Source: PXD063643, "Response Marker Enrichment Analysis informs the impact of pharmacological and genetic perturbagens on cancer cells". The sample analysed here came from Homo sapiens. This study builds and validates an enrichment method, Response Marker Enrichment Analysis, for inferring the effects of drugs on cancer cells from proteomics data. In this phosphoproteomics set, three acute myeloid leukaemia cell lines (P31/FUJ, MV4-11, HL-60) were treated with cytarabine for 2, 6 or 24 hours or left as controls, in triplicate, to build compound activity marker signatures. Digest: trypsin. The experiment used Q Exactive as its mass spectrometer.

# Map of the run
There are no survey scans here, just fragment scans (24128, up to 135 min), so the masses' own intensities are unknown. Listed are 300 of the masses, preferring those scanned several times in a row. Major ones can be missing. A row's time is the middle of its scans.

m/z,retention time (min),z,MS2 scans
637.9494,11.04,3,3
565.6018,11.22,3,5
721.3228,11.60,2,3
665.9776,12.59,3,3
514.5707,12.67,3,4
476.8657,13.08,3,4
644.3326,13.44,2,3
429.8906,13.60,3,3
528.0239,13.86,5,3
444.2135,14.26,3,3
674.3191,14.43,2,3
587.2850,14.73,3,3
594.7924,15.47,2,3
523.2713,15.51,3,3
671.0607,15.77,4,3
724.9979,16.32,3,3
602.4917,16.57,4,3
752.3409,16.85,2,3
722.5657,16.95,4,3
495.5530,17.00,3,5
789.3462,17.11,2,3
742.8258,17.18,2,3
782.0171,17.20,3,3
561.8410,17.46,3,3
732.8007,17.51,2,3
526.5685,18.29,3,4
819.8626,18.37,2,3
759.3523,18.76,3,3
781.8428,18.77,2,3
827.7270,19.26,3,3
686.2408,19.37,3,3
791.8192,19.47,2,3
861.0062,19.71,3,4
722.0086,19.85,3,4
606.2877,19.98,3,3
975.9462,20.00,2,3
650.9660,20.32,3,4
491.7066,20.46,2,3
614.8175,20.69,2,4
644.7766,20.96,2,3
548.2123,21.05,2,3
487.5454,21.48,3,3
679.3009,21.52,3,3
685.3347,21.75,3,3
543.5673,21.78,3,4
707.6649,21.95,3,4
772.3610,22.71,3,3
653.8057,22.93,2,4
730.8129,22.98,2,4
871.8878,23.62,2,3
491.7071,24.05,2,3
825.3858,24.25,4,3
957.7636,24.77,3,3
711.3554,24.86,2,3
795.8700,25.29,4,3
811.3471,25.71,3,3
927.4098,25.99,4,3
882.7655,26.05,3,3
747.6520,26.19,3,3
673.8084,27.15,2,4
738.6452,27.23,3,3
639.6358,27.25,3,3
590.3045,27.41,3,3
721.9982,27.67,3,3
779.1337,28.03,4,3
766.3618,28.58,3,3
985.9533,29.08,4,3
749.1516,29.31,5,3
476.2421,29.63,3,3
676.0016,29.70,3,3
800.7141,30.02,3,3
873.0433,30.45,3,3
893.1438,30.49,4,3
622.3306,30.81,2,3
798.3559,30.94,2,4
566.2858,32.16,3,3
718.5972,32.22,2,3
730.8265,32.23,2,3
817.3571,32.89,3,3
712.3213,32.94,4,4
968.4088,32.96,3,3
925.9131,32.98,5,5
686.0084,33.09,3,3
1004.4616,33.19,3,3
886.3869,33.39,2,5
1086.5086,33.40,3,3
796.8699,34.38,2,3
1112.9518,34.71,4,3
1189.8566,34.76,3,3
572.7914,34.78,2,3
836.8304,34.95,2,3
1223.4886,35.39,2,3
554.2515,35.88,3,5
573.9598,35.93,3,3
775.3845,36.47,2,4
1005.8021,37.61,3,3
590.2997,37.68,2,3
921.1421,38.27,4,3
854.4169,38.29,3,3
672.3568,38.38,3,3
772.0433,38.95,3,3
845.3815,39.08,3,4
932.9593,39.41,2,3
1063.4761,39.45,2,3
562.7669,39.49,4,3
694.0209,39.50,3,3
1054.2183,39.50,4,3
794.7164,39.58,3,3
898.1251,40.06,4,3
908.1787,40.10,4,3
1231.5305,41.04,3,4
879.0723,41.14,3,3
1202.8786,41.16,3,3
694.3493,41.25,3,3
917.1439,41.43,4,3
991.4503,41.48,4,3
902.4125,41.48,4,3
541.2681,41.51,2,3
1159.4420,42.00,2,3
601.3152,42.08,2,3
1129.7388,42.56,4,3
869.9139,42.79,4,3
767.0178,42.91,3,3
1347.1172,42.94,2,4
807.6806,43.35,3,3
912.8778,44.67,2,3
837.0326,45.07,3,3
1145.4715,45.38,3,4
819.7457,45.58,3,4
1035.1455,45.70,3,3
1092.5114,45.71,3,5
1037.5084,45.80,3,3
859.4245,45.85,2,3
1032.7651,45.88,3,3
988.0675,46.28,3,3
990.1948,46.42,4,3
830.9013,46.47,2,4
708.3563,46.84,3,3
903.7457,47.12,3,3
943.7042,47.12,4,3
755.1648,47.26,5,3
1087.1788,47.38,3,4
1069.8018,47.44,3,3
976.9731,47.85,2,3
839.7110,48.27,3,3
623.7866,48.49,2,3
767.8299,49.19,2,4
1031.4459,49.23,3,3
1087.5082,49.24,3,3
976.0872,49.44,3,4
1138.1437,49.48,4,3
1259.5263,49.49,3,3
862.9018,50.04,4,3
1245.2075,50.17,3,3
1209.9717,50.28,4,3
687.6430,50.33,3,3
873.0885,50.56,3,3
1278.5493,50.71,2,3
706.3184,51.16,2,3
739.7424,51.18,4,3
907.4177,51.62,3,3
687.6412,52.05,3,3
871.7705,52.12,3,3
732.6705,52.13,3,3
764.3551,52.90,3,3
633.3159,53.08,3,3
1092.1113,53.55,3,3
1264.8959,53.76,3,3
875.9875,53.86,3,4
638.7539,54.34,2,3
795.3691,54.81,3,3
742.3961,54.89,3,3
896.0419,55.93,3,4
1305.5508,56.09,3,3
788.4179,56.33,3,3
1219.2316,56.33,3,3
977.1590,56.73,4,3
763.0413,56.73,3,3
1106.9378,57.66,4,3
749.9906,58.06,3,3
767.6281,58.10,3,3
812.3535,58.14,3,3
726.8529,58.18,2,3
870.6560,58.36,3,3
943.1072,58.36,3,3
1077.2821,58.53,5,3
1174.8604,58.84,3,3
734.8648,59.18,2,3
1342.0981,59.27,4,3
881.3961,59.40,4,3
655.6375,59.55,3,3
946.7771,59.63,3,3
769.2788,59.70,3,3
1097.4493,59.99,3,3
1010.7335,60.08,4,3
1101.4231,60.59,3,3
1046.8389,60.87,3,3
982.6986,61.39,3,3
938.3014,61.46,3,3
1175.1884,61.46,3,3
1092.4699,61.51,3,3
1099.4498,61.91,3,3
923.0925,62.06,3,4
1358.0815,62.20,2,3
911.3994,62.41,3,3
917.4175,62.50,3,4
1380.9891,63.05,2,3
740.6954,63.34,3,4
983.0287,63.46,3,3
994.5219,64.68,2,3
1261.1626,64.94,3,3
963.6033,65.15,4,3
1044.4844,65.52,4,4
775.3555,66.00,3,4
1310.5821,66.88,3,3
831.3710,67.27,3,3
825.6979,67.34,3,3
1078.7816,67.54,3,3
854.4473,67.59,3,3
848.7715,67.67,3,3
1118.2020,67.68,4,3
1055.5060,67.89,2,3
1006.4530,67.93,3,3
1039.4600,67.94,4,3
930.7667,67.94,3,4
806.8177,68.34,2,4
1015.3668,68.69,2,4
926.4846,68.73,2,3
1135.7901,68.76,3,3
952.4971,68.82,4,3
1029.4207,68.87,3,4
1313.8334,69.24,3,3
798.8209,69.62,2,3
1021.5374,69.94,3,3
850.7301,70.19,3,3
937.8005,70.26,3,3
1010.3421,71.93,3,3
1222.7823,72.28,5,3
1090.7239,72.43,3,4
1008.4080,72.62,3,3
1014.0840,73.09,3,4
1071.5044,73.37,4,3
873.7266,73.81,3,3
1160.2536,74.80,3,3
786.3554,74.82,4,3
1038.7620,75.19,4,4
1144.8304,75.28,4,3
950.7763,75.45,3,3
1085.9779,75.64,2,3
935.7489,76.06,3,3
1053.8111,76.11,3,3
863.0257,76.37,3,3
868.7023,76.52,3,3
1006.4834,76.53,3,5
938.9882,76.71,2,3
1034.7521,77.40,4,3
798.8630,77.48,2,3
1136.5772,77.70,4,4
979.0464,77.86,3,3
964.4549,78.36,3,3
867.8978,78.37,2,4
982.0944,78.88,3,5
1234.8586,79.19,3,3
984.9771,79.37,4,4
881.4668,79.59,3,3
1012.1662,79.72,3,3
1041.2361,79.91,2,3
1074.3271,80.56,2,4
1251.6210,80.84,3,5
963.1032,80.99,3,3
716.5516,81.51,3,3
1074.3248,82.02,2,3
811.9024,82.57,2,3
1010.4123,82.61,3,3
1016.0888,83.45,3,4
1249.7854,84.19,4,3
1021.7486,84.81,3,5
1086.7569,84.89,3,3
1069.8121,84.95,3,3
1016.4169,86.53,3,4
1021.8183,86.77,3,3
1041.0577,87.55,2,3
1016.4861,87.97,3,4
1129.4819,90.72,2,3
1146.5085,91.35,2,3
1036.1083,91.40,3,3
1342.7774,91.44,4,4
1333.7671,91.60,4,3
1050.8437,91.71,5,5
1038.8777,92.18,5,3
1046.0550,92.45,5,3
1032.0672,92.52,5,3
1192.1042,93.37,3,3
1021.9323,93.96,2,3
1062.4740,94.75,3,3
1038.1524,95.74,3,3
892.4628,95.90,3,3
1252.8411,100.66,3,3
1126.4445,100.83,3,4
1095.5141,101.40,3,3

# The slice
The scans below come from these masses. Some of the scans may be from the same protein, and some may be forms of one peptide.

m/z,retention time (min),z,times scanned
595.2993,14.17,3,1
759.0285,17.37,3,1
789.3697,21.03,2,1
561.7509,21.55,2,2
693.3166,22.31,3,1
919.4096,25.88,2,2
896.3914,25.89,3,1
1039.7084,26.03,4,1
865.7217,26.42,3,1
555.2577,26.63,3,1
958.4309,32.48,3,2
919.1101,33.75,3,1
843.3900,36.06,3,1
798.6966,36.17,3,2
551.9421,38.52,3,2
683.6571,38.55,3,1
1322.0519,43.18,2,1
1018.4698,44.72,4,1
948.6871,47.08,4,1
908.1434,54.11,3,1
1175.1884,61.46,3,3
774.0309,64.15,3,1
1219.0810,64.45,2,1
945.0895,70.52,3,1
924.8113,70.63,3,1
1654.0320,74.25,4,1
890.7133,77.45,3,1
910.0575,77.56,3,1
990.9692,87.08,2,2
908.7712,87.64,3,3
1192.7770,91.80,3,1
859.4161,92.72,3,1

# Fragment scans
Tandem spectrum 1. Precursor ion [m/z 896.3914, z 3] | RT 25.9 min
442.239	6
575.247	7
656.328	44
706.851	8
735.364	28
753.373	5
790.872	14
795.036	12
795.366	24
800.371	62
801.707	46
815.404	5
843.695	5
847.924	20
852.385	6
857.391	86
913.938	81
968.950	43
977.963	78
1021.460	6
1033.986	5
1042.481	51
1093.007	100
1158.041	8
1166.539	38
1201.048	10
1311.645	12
Assignment: TS(ph)SFTEQLDEGTPNRENASTHASK
Est. probability: 30%
Competing matches: TSS(ph)FTEQLDEGTPNRENASTHASK (30%); T(ph)SSFTEQLDEGTPNRENASTHASK (30%)
Localization is not certain.
From: Isoform 5 of Golgin subfamily A member 4 (GOLGA4, Q13439-5)
Peaks accounted for (top candidate): 442.239 [y4], 656.328 [y12 2+], 706.851 [y13 2+], 735.364 [y14 2+], 790.872 [y15-H2O 2+], 815.404 [y8], 857.391 [y16 2+], 913.938 [y17 2+], 968.950 [y18-H2O 2+], 977.963 [y18 2+], 1033.986 [y19-NH3 2+], 1042.481 [y19 2+], 1093.007 [y20 2+], 1158.041 [y21-NH3 2+], 1166.539 [y21 2+], 1201.048 [y22-H2O 2+], 1311.645 [y12]

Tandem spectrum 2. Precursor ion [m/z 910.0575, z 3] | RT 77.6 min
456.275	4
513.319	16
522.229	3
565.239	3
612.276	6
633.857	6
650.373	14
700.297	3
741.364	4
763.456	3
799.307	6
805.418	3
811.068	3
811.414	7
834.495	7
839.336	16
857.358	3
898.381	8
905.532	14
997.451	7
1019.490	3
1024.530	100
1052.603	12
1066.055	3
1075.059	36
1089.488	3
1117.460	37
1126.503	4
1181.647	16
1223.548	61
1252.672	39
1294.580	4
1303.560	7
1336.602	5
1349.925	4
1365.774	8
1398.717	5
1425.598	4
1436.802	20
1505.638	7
Assignment: RDSFIGT(ph)PYWMAPEVVMC(cam)ETMK
Est. probability: 45%
Competing matches: RDS(ph)FIGTPYWMAPEVVMC(cam)ETMK (45%)
Localization is not certain.
From: Serine/threonine-protein kinase 10 (STK10, O94804)
Peaks accounted for (top candidate): 612.276 [y10 2+], 799.307 [y6], 839.336 [b7-H2O], 857.358 [b7], 898.381 [y7], 997.451 [y8], 1019.490 [b9-H3PO4], 1117.460 [b9], 1126.503 [y9], 1223.548 [y10], 1294.580 [y11], 1303.560 [b10], 1336.602 [b11-H3PO4], 1425.598 [y12], 1505.638 [b12]

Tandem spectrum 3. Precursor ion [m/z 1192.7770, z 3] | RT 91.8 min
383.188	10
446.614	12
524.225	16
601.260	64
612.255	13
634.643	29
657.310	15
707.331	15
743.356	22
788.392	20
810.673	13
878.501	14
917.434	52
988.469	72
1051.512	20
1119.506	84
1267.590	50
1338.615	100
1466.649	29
Assignment: unidentified

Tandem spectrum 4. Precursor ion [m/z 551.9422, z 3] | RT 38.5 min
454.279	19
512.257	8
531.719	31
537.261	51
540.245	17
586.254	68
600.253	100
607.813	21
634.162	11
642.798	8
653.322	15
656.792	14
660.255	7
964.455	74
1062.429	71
Assignment: RHS(ph)AQLSSDHIIPL
Est. probability: 40%
Competing matches: RHSAQLS(ph)SDHIIPL (20%)
Localization is not certain.
From: Zinc finger protein 106 (ZNF106, Q9H2Y7), if the peptide is right
Peaks accounted for (top candidate): 531.719 [b9 2+], 600.253 [b10 2+], 607.813 [b11-H3PO4 2+], 656.792 [b11 2+], 660.255 [b5], 964.455 [b9-H3PO4], 1062.429 [b9]

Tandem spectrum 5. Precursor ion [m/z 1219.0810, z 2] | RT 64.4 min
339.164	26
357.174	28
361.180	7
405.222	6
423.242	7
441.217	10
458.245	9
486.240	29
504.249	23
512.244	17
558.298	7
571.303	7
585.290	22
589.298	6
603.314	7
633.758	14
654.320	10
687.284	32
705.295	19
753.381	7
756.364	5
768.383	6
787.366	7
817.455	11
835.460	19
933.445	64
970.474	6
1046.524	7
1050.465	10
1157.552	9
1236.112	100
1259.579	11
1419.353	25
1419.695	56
Assignment: ELNFVTDSVEQELPSS(ph)PKQPI
Est. probability: 75%
Competing matches: ELNFVTDSVEQELPS(ph)SPKQPI (15%)
Localization is not certain.
From: Centrosomal protein of 76 kDa (CEP76, Q8TAP6)
Peaks accounted for (top candidate): 339.164 [b3-H2O], 357.174 [b3], 486.240 [b4-H2O], 504.249 [b4], 603.314 [b5], 705.295 [PSS(ph)PKQ internal], 835.460 [y8-H3PO4], 933.445 [y8], 1046.524 [y9], 1157.552 [y10-H2O]

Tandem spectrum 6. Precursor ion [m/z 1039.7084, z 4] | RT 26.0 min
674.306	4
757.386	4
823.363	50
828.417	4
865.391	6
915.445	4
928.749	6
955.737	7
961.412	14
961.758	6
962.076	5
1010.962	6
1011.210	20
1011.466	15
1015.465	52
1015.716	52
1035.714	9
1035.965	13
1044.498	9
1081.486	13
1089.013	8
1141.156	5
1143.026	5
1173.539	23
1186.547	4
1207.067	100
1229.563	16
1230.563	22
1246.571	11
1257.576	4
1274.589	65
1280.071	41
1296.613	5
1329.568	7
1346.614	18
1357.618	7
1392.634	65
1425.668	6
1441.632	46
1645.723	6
Assignment: TDRVGVEASEETPQTSSSSARPGT(ph)PSDHQSQEASQFER
Est. probability: 20%
Competing matches: TDRVGVEASEETPQTSS(ph)SSARPGTPSDHQSQEASQFER (15%); TDRVGVEASEETPQTS(ph)SSSARPGTPSDHQSQEASQFER (15%); TDRVGVEASEETPQTSSS(ph)SARPGTPSDHQSQEASQFER (15%)
Localization is not certain.
From: GRB10-interacting GYF protein 2 (GIGYF2, Q6Y7W6), if the peptide is right
Peaks accounted for (top candidate): 757.386 [b7], 823.363 [y14 2+], 828.417 [b8], 915.445 [b9], 961.412 [y26 3+], 1044.498 [b10], 1081.486 [y9], 1173.539 [b11], 1207.067 [b24-H3PO4 2+], 1229.563 [y23-H3PO4 2+], 1257.576 [b12-NH3], 1274.589 [b12], 1280.071 [y24-H3PO4 2+], 1329.568 [y11-NH3], 1346.614 [y11], 1392.634 [y26-H3PO4 2+], 1441.632 [y26 2+], 1645.723 [y14]

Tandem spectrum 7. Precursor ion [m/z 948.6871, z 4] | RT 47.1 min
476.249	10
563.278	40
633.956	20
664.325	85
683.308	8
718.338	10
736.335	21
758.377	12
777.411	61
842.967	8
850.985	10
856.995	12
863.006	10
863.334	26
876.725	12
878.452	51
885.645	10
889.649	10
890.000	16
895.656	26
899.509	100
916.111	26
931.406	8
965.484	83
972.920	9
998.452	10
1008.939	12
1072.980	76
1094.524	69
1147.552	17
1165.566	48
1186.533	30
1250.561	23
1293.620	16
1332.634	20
Assignment: LSFASETPLEKEPHS(ph)PADQPEQQAESTLTSAETR
Est. probability: 35%
Competing matches: LSFASET(ph)PLEKEPHSPADQPEQQAESTLTSAETR (25%); LSFAS(ph)ETPLEKEPHSPADQPEQQAESTLTSAETR (15%); LS(ph)FASETPLEKEPHSPADQPEQQAESTLTSAETR (10%)
Localization is not certain.
From: Zinc finger protein 106 (ZNF106, Q9H2Y7)
Peaks accounted for (top candidate): 476.249 [y4], 563.278 [y5], 664.325 [y6], 718.338 [b7-H2O], 777.411 [y7], 878.452 [y8], 965.484 [y9], 1008.939 [b18 2+], 1072.980 [b19 2+], 1094.524 [y10], 1147.552 [y11-H2O], 1165.566 [y11], 1293.620 [y12]

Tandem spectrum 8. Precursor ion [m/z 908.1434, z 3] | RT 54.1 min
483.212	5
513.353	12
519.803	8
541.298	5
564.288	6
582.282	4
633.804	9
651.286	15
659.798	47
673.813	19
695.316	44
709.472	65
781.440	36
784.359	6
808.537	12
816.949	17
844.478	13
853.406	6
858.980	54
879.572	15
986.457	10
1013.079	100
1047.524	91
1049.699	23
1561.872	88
Assignment: S(ph)LQTTSPPVVAPGNEN(deam)GLAVPVPLRK
Est. probability: 75%
Competing matches: S(ph)LQTTSPPVVAPGN(deam)ENGLAVPVPLRK (10%)
From: Serine/threonine-protein kinase 10 (STK10, O94804)
Peaks accounted for (top candidate): 513.353 [y4], 709.472 [y6], 781.440 [y15 2+], 808.537 [y7], 816.949 [y16 2+], 879.572 [y8], 1013.079 [y20 2+], 1049.699 [y10], 1561.872 [y15]

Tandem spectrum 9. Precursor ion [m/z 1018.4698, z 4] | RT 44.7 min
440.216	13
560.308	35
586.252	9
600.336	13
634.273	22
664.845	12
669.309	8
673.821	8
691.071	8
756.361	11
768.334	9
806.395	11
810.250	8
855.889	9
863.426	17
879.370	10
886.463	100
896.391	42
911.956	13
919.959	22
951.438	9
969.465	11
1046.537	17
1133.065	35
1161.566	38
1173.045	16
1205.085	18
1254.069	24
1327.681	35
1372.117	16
Assignment: FYSQQNQPNLDTQSGPESLLNSQS(ph)PESKPQTPSQTK
Est. probability: 65%
Competing matches: FYSQQNQPNLDTQSGPESLLNS(ph)QSPESKPQTPSQTK (20%)
Localization is not certain.
From: Zinc finger MYM-type protein 3 (ZMYM3, Q14202)
Peaks accounted for (top candidate): 440.216 [PNLD internal], 560.308 [y5], 768.334 [b6], 806.395 [y15-H3PO4 2+], 863.426 [y16-H3PO4 2+], 879.370 [b7-NH3], 886.463 [y8], 896.391 [b7], 919.959 [y17-H3PO4 2+], 1133.065 [y21-H3PO4 2+], 1161.566 [y22-H3PO4 2+], 1173.045 [y21-H2O 2+], 1205.085 [y23-H3PO4 2+], 1254.069 [y23 2+], 1327.681 [y12]

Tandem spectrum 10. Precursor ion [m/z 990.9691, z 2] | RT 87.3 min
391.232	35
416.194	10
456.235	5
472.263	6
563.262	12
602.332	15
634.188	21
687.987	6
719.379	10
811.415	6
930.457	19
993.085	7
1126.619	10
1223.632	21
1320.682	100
Assignment: QAS(ph)FFPPPVPNPFVQQT
Est. probability: 90%
From: Lysophosphatidylcholine acyltransferase 2 (LPCAT2, Q7L5N7)
Peaks accounted for: 391.232 [PPPV internal], 416.194 [b4-H3PO4], 563.262 [b5-H3PO4], 602.332 [PPPVPN internal], 719.379 [y6], 930.457 [y8], 1223.632 [y11], 1320.682 [y12]

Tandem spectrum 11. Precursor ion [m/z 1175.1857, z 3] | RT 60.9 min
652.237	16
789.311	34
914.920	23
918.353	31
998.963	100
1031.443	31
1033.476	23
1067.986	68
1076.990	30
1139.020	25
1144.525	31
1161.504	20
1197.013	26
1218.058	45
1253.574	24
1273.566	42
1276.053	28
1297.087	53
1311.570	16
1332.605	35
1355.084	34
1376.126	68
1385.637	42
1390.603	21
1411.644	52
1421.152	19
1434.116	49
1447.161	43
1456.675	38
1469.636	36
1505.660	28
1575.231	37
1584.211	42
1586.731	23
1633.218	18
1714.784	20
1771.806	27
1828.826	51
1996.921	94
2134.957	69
Assignment: GRGFGGANHGGYMNAGAGYGSYGYGGNSATAGYTGFV
Est. probability: 30%
Peaks accounted for: 1144.525 [y12], 1276.053 [b27 2+], 1355.084 [b29 2+], 1469.636 [b32 2+]

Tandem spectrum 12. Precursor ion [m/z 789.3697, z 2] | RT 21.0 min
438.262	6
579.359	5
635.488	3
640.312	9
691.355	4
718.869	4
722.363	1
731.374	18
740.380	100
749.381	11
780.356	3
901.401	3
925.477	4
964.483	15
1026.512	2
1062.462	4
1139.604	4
Assignment: RDS(ph)LTGSSDLYKR
Est. probability: 90%
From: Pumilio homolog 1 (PUM1, Q14671)
Peaks accounted for: 579.359 [y4], 740.380 [parent-H3PO4 2+], 780.356 [parent-H2O 2+], 901.401 [b9-H3PO4], 925.477 [y8], 1026.512 [y9], 1139.604 [y10]

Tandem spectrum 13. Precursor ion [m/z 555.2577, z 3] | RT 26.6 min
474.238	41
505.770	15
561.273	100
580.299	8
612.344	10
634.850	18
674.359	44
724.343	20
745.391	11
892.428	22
Assignment: AGGGGGLGAGS(ph)PALSGGQGR
Est. probability: 90%
From: Ras-related protein Rab-12 (RAB12, Q6IQ22)
Peaks accounted for: 474.238 [y5], 561.273 [y6], 674.359 [y7], 724.343 [b11-H3PO4], 745.391 [y8], 892.428 [b13-H3PO4]

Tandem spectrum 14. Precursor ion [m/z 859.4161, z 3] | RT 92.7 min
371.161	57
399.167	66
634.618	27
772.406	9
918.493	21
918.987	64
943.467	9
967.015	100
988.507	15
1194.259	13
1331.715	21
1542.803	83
Assignment: (pyro)-QAS(ph)FFPPPVPNPFVQQTQIGSAR
Est. probability: 90%
From: Lysophosphatidylcholine acyltransferase 2 (LPCAT2, Q7L5N7)
Peaks accounted for: 399.167 [b4-H3PO4], 918.493 [y17 2+], 967.015 [y18 2+], 988.507 [y9], 1331.715 [y12], 1542.803 [y14]

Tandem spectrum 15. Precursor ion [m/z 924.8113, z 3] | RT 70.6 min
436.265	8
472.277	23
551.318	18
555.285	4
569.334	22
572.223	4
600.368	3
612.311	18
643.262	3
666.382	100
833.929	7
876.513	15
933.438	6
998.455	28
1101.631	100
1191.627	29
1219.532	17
Assignment: GIPLATGDTS(ph)PEPELLPGAPLPPPKEV
Est. probability: 50%
Competing matches: GIPLATGDT(ph)SPEPELLPGAPLPPPKEV (5%); GIPLAT(ph)GDTSPEPELLPGAPLPPPKEV (5%)
Localization is not certain.
From: Eukaryotic translation initiation factor 3 subunit G (EIF3G, O75821), if the peptide is right
Peaks accounted for (top candidate): 472.277 [y4], 551.318 [y11 2+], 569.334 [y5], 666.382 [y6], 876.513 [y8], 1101.631 [y11], 1219.532 [b12]

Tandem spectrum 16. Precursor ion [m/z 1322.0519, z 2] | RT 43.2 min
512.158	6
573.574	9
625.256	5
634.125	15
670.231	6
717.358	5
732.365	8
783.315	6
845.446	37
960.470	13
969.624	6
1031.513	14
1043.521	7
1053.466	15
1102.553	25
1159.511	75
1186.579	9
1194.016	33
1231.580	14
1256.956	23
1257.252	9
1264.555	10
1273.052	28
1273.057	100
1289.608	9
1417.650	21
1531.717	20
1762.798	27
Assignment: SAS(ph)PDDDLGSSNWEAADLGNEERK
Est. probability: 98%
From: Small acidic protein (SMAP, O00193)
Peaks accounted for: 670.231 [b7-H3PO4], 732.365 [y6], 783.315 [b8-H3PO4], 845.446 [y7], 960.470 [y8], 1031.513 [y9], 1053.466 [y19 2+], 1102.553 [y10], 1159.511 [y21 2+], 1194.016 [y22-H3PO4 2+], 1231.580 [y11], 1273.057 [parent-H3PO4 2+], 1417.650 [y12], 1531.717 [y13], 1762.798 [y16]

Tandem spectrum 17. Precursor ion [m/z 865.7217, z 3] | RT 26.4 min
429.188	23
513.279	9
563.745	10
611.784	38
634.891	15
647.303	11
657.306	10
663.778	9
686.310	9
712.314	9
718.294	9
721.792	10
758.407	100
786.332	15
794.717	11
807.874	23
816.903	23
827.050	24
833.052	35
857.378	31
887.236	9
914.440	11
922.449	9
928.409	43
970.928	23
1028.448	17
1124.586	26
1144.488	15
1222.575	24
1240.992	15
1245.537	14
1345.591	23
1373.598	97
Assignment: RDGEAQEAASETQPLSS(ph)PPTAASSK
Est. probability: 70%
Competing matches: RDGEAQEAASETQPLS(ph)SPPTAASSK (20%)
Localization is not certain.
From: Calcineurin-binding protein cabin-1 (CABIN1, Q9Y6J0)
Peaks accounted for (top candidate): 429.188 [b8 2+], 563.745 [b11-H2O 2+], 758.407 [y8], 786.332 [b7], 857.378 [b8], 928.409 [b9], 1144.488 [b11], 1222.575 [y12], 1245.537 [b12], 1373.598 [b13]

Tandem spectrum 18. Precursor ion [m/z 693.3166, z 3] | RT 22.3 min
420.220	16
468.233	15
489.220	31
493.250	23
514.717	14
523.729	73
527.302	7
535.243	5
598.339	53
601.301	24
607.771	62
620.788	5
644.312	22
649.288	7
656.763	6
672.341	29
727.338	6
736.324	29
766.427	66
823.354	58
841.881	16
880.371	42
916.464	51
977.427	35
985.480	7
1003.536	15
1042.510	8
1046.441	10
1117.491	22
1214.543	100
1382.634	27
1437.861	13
Assignment: KAVPMAPAPAS(ph)PGSSNDSSAR
Est. probability: 99%
From: Microtubule-associated protein 1S (MAP1S, Q66K74)
Peaks accounted for: 420.220 [y4], 489.220 [y10 2+], 523.729 [y11-H3PO4 2+], 527.302 [b5], 535.243 [y5], 598.339 [b6], 607.771 [y13-H3PO4 2+], 649.288 [y6], 656.763 [y13 2+], 727.338 [y16-H3PO4 2+], 736.324 [y7], 766.427 [b8], 823.354 [y8], 880.371 [y9], 977.427 [y10], 1003.536 [b11-H3PO4], 1046.441 [y11-H3PO4], 1117.491 [y12-H3PO4], 1214.543 [y13-H3PO4], 1382.634 [y15-H3PO4]

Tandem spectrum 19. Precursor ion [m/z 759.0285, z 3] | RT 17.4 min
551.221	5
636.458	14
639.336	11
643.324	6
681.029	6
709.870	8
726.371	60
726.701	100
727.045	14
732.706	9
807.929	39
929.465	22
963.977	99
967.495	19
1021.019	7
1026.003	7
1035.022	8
Assignment: HLS(ph)QDHTVPGRPAASELHSR
Est. probability: 85%
From: Histone-lysine N-methyltransferase, H3 lysine-79 specific (DOT1L, Q8TEK3)
Peaks accounted for: 639.336 [y12 2+], 726.371 [parent-H3PO4 3+], 726.701 [parent-H3PO4 3+ isotope], 807.929 [y15 2+], 929.465 [y17 2+], 963.977 [y18-H3PO4 2+], 967.495 [y9]

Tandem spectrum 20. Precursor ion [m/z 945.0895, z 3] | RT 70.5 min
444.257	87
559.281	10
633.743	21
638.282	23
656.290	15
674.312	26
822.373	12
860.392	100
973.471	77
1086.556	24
Assignment: QTVPDVNTEPS(ph)QNEQIIWDDPTAR
Est. probability: 40%
Competing matches: QT(ph)VPDVNTEPSQNEQIIWDDPTAR (25%); QTVPDVNT(ph)EPSQNEQIIWDDPTAR (25%)
Localization is not certain.
From: DNA topoisomerase 2-binding protein 1 (TOPBP1, Q92547)
Peaks accounted for (top candidate): 444.257 [y4], 559.281 [y5], 656.290 [y6-H2O], 674.312 [y6], 860.392 [y7], 973.471 [y8], 1086.556 [y9]

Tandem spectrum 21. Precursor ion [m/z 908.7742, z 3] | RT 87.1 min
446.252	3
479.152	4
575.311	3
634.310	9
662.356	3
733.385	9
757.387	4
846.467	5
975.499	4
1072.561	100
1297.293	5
Assignment: S(ph)PDVISSASTALSQDIPEIASEALSR
Est. probability: 85%
From: Enhancer of mRNA-decapping protein 4 (EDC4, Q6P2E9)
Peaks accounted for: 479.152 [b4], 575.311 [y5], 662.356 [y6], 733.385 [y7], 846.467 [y8], 975.499 [y9], 1072.561 [y10]

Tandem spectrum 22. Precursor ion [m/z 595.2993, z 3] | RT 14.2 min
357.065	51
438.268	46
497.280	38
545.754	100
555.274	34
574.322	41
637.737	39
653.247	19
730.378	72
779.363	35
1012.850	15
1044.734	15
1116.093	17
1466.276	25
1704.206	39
Assignment: ILATDVSSKNT(ph)PDSKK
Est. probability: 25%
Competing matches: ILATDVS(ph)SKNTPDSKK (15%); ILATDVSS(ph)KNTPDSKK (15%)
Localization is not certain.
From: Centromere protein C (CENPC, Q03188), if the peptide is right
Peaks accounted for (top candidate): 574.322 [y5], 730.378 [y14-H3PO4 2+], 779.363 [y14 2+]

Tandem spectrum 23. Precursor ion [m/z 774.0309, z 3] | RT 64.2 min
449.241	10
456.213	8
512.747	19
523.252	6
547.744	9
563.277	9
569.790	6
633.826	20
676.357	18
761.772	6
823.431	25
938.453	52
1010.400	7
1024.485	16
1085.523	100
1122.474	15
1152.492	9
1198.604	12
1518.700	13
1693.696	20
Assignment: KKS(ph)EPDDELLFDFLNSSQK
Est. probability: 90%
From: Golgin subfamily A member 5 (GOLGA5, Q8TBA6)
Peaks accounted for: 449.241 [y4], 456.213 [b8-H3PO4 2+], 512.747 [b9-H3PO4 2+], 523.252 [LFDF internal], 563.277 [y5], 676.357 [y6], 823.431 [y7], 938.453 [y8], 1024.485 [b9-H3PO4], 1085.523 [y9], 1122.474 [b9], 1198.604 [y10]

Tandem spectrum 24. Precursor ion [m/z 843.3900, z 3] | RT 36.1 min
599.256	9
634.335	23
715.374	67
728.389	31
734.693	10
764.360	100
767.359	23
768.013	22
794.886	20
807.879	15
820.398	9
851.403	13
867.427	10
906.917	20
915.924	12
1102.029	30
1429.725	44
Assignment: VEPADSVESSPPSITHS(ph)PQNELK
Est. probability: 65%
Competing matches: VEPADSVESSPPSIT(ph)HSPQNELK (10%); VEPADSVESSPPS(ph)ITHSPQNELK (10%)
Localization is not certain.
From: Zinc finger protein 800 (ZNF800, Q2TB10)
Peaks accounted for (top candidate): 599.256 [b6], 715.374 [y13-H3PO4 2+], 728.389 [y6], 764.360 [y13 2+], 807.879 [y14 2+], 851.403 [y15 2+], 906.917 [y16-H2O 2+], 915.924 [y16 2+], 1429.725 [y13-H3PO4]

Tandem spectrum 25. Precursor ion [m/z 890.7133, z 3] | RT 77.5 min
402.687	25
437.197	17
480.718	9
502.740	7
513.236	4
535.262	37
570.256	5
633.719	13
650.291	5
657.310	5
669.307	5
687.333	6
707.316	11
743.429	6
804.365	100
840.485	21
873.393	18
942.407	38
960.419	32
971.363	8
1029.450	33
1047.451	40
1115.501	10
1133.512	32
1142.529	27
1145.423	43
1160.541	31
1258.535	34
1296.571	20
Assignment: SESGGLGVSM(ox)VEYVLSSS(ph)PGDSC(cam)LR selected as M+1
Est. probability: 90%
From: Pumilio homolog 1 (PUM1, Q14671)
Peaks accounted for: 402.687 [y7 2+], 437.197 [y8-H3PO4 2+], 480.718 [y9-H3PO4 2+], 513.236 [b6-H2O], 535.262 [y4], 570.256 [b7-H2O], 650.291 [y5], 687.333 [b8], 707.316 [y6], 804.365 [y7], 873.393 [y8-H3PO4], 960.419 [y9-H3PO4], 971.363 [y8], 1047.451 [y10-H3PO4], 1145.423 [y10], 1160.541 [y11-H3PO4], 1258.535 [y11]

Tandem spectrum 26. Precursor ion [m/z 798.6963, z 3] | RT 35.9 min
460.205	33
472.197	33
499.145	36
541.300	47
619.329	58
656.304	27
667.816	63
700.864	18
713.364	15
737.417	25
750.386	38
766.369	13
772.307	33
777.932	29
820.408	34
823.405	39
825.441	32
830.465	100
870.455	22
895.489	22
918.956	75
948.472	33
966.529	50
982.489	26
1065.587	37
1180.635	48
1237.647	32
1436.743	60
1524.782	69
Assignment: VGDSTPVSEKPVSAAVDANASES(ph)P
Est. probability: 70%
Competing matches: VGDSTPVSEKPVSAAVDANAS(ph)ESP (20%)
Localization is not certain.
From: Golgi reassembly-stacking protein 2 (GORASP2, Q9H8Y8)
Peaks accounted for (top candidate): 460.205 [b5], 499.145 [y4], 541.300 [PVSEK internal], 713.364 [b15 2+], 772.307 [y8-H3PO4], 820.408 [b17 2+], 918.956 [y19-H3PO4 2+], 948.472 [b20 2+], 982.489 [b10-H2O], 1524.782 [b16]

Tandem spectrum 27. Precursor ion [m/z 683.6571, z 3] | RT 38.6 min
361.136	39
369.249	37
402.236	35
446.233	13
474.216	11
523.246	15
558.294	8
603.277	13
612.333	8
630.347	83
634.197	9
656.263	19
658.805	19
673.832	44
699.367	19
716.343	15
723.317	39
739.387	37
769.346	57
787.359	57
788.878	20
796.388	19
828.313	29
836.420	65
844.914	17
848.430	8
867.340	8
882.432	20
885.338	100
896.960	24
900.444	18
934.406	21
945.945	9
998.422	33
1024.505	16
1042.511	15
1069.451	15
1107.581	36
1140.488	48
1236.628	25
Assignment: SASDILQESAIHS(ph)PGTVEK
Est. probability: 98%
From: Protein CUSTOS (CUSTOS, Q96C57)
Peaks accounted for: 361.136 [b4], 474.216 [b5], 603.277 [y11 2+], 612.333 [y6-H2O], 630.347 [y6], 658.805 [y12-H2O 2+], 699.367 [y7-H3PO4], 723.317 [y13-NH3 2+], 739.387 [y14-H3PO4 2+], 787.359 [b15 2+], 788.878 [b16-H3PO4 2+], 836.420 [y8-H3PO4], 844.914 [y15 2+], 896.960 [y17-H3PO4 2+], 934.406 [y8], 945.945 [y17 2+], 1107.581 [y11-H3PO4], 1236.628 [y12-H3PO4]

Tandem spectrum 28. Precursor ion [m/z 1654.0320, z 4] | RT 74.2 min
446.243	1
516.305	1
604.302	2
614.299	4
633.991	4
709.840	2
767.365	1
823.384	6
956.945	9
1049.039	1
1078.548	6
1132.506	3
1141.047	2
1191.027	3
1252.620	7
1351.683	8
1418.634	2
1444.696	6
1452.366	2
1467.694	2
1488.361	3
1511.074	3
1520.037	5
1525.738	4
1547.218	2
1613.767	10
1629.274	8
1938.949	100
Assignment: unassigned

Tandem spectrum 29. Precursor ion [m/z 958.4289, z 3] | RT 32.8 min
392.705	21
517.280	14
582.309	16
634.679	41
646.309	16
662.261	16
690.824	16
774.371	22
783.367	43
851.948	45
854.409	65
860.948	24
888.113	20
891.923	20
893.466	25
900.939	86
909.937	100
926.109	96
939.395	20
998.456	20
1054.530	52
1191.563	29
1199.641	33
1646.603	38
Assignment: RAPSTS(ph)PSFEGTQETYTVAHEENVR
Est. probability: 55%
Competing matches: RAPS(ph)TSPSFEGTQETYTVAHEENVR (20%); RAPST(ph)SPSFEGTQETYTVAHEENVR (10%)
Localization is not certain.
From: MAPK regulated corepressor interacting protein 2 (MCRIP2, Q9BUT9)
Peaks accounted for (top candidate): 517.280 [y4], 582.309 [b6-H3PO4], 646.309 [y5], 662.261 [b6-H2O], 783.367 [y6], 854.409 [y7], 1054.530 [y9]

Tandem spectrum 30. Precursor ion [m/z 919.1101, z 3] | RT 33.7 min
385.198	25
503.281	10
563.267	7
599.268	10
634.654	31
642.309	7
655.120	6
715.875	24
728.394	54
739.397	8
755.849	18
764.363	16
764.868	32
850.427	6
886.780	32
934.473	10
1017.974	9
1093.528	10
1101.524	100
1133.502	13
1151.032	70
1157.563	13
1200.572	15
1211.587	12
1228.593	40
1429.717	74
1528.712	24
Assignment: VKVEPADSVESSPPSITHS(ph)PQNELK
Est. probability: 85%
From: Zinc finger protein 800 (ZNF800, Q2TB10)
Peaks accounted for: 503.281 [y4], 599.268 [PADSVE internal], 728.394 [y6], 739.397 [b7], 755.849 [y13-NH3 2+], 764.363 [y13 2+], 934.473 [y8-H3PO4], 1133.502 [y9], 1211.587 [b12-NH3], 1228.593 [b12]

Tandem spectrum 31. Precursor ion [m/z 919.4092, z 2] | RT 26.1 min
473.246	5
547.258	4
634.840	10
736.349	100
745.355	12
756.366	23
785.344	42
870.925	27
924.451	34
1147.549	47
Assignment: TPAPPEPGS(ph)PAPGEGPSGR
Est. probability: 60%
From: TCF3 fusion partner (TFPT, P0C1Z6), if the peptide is right
Peaks accounted for: 473.246 [y5], 756.366 [y8], 924.451 [y10], 1147.549 [y13-H3PO4]

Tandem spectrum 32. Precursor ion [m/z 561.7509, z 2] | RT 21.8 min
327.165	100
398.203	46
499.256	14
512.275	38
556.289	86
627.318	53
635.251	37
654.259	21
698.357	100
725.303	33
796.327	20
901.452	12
Assignment: (ac)-AAAAAAGSGT(ph)PR
Est. probability: 55%
Competing matches: (ac)-AAAAAAGS(ph)GTPR (35%)
Localization is not certain.
From: DNA polymerase epsilon subunit 4 (POLE4, Q9NR33)
Peaks accounted for (top candidate): 327.165 [b4], 398.203 [b5], 499.256 [y5-H3PO4], 556.289 [y6-H3PO4], 627.318 [y7-H3PO4], 654.259 [y6], 698.357 [y8-H3PO4], 725.303 [y7], 796.327 [y8]

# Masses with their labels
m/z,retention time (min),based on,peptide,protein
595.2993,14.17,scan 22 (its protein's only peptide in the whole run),ILATDVSSKNT(ph)PDSKK (only a guess),"CENPC, if the peptide is right (rests on one peptide)"
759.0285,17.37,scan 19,HLS(ph)QDHTVPGRPAASELHSR,DOT1L
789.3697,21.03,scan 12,RDS(ph)LTGSSDLYKR,PUM1
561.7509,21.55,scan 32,(ac)-AAAAAAGSGT(ph)PR (site uncertain),POLE4
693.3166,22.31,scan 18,KAVPMAPAPAS(ph)PGSSNDSSAR,MAP1S
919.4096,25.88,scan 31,TPAPPEPGS(ph)PAPGEGPSGR (uncertain),"TFPT, if the peptide is right"
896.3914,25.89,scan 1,TS(ph)SFTEQLDEGTPNRENASTHASK (site uncertain),GOLGA4
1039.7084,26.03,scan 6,TDRVGVEASEETPQTSSSSARPGT(ph)PSDHQSQEASQFER (only a guess),"GIGYF2, if the peptide is right"
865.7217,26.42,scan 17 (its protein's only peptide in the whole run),RDGEAQEAASETQPLSS(ph)PPTAASSK (site uncertain),CABIN1 (rests on one peptide)
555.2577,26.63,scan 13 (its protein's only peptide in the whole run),AGGGGGLGAGS(ph)PALSGGQGR,RAB12 (rests on one peptide)
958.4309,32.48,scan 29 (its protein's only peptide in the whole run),RAPSTS(ph)PSFEGTQETYTVAHEENVR (site uncertain),MCRIP2 (rests on one peptide)
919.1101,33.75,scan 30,VKVEPADSVESSPPSITHS(ph)PQNELK,ZNF800
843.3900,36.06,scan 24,VEPADSVESSPPSITHS(ph)PQNELK (site uncertain),ZNF800
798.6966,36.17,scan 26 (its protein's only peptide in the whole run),VGDSTPVSEKPVSAAVDANASES(ph)P (site uncertain),GORASP2 (rests on one peptide)
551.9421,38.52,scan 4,RHS(ph)AQLSSDHIIPL (only a guess),"ZNF106, if the peptide is right"
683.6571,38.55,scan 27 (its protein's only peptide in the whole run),SASDILQESAIHS(ph)PGTVEK,CUSTOS (rests on one peptide)
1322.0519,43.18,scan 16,SAS(ph)PDDDLGSSNWEAADLGNEERK,SMAP
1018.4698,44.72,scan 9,FYSQQNQPNLDTQSGPESLLNSQS(ph)PESKPQTPSQTK (site uncertain),ZMYM3
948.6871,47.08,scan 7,LSFASETPLEKEPHS(ph)PADQPEQQAESTLTSAETR (site uncertain),ZNF106
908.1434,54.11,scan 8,S(ph)LQTTSPPVVAPGNEN(deam)GLAVPVPLRK (uncertain),STK10
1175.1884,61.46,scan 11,GRGFGGANHGGYMNAGAGYGSYGYGGNSATAGYTGFV (only a guess),-
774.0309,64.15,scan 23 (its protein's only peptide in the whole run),KKS(ph)EPDDELLFDFLNSSQK,GOLGA5 (rests on one peptide)
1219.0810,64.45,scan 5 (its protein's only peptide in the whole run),ELNFVTDSVEQELPSS(ph)PKQPI (site uncertain),CEP76 (rests on one peptide)
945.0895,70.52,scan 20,QTVPDVNTEPS(ph)QNEQIIWDDPTAR (site uncertain),TOPBP1
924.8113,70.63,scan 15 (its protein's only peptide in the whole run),GIPLATGDTS(ph)PEPELLPGAPLPPPKEV (only a guess),"EIF3G, if the peptide is right (rests on one peptide)"
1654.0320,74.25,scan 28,unknown,-
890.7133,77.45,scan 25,SESGGLGVSM(ox)VEYVLSSS(ph)PGDSC(cam)LR selected as M+1,PUM1
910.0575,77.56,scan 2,RDSFIGT(ph)PYWMAPEVVMC(cam)ETMK (site uncertain),STK10
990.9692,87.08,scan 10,QAS(ph)FFPPPVPNPFVQQT,LPCAT2
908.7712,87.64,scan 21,S(ph)PDVISSASTALSQDIPEIASEALSR,EDC4
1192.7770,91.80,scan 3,unknown,-
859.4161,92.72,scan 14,(pyro)-QAS(ph)FFPPPVPNPFVQQTQIGSAR,LPCAT2

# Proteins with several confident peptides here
- Scans 2 and 8: 2 peptides of Serine/threonine-protein kinase 10 (STK10, O94804). These scans cover residues 189-210 and 387-412 of its 968 residues.
- Scans 10 and 14: 2 peptides of Lysophosphatidylcholine acyltransferase 2 (LPCAT2, Q7L5N7). These scans cover residues 32-54 of its 544 residues.
- Scans 12 and 25: 2 peptides of Pumilio homolog 1 (PUM1, Q14671). These scans cover residues 212-236 and 707-719 of its 1186 residues.
- Scans 24 and 30: 2 peptides of Zinc finger protein 800 (ZNF800, Q2TB10). These scans cover residues 408-432 of its 664 residues.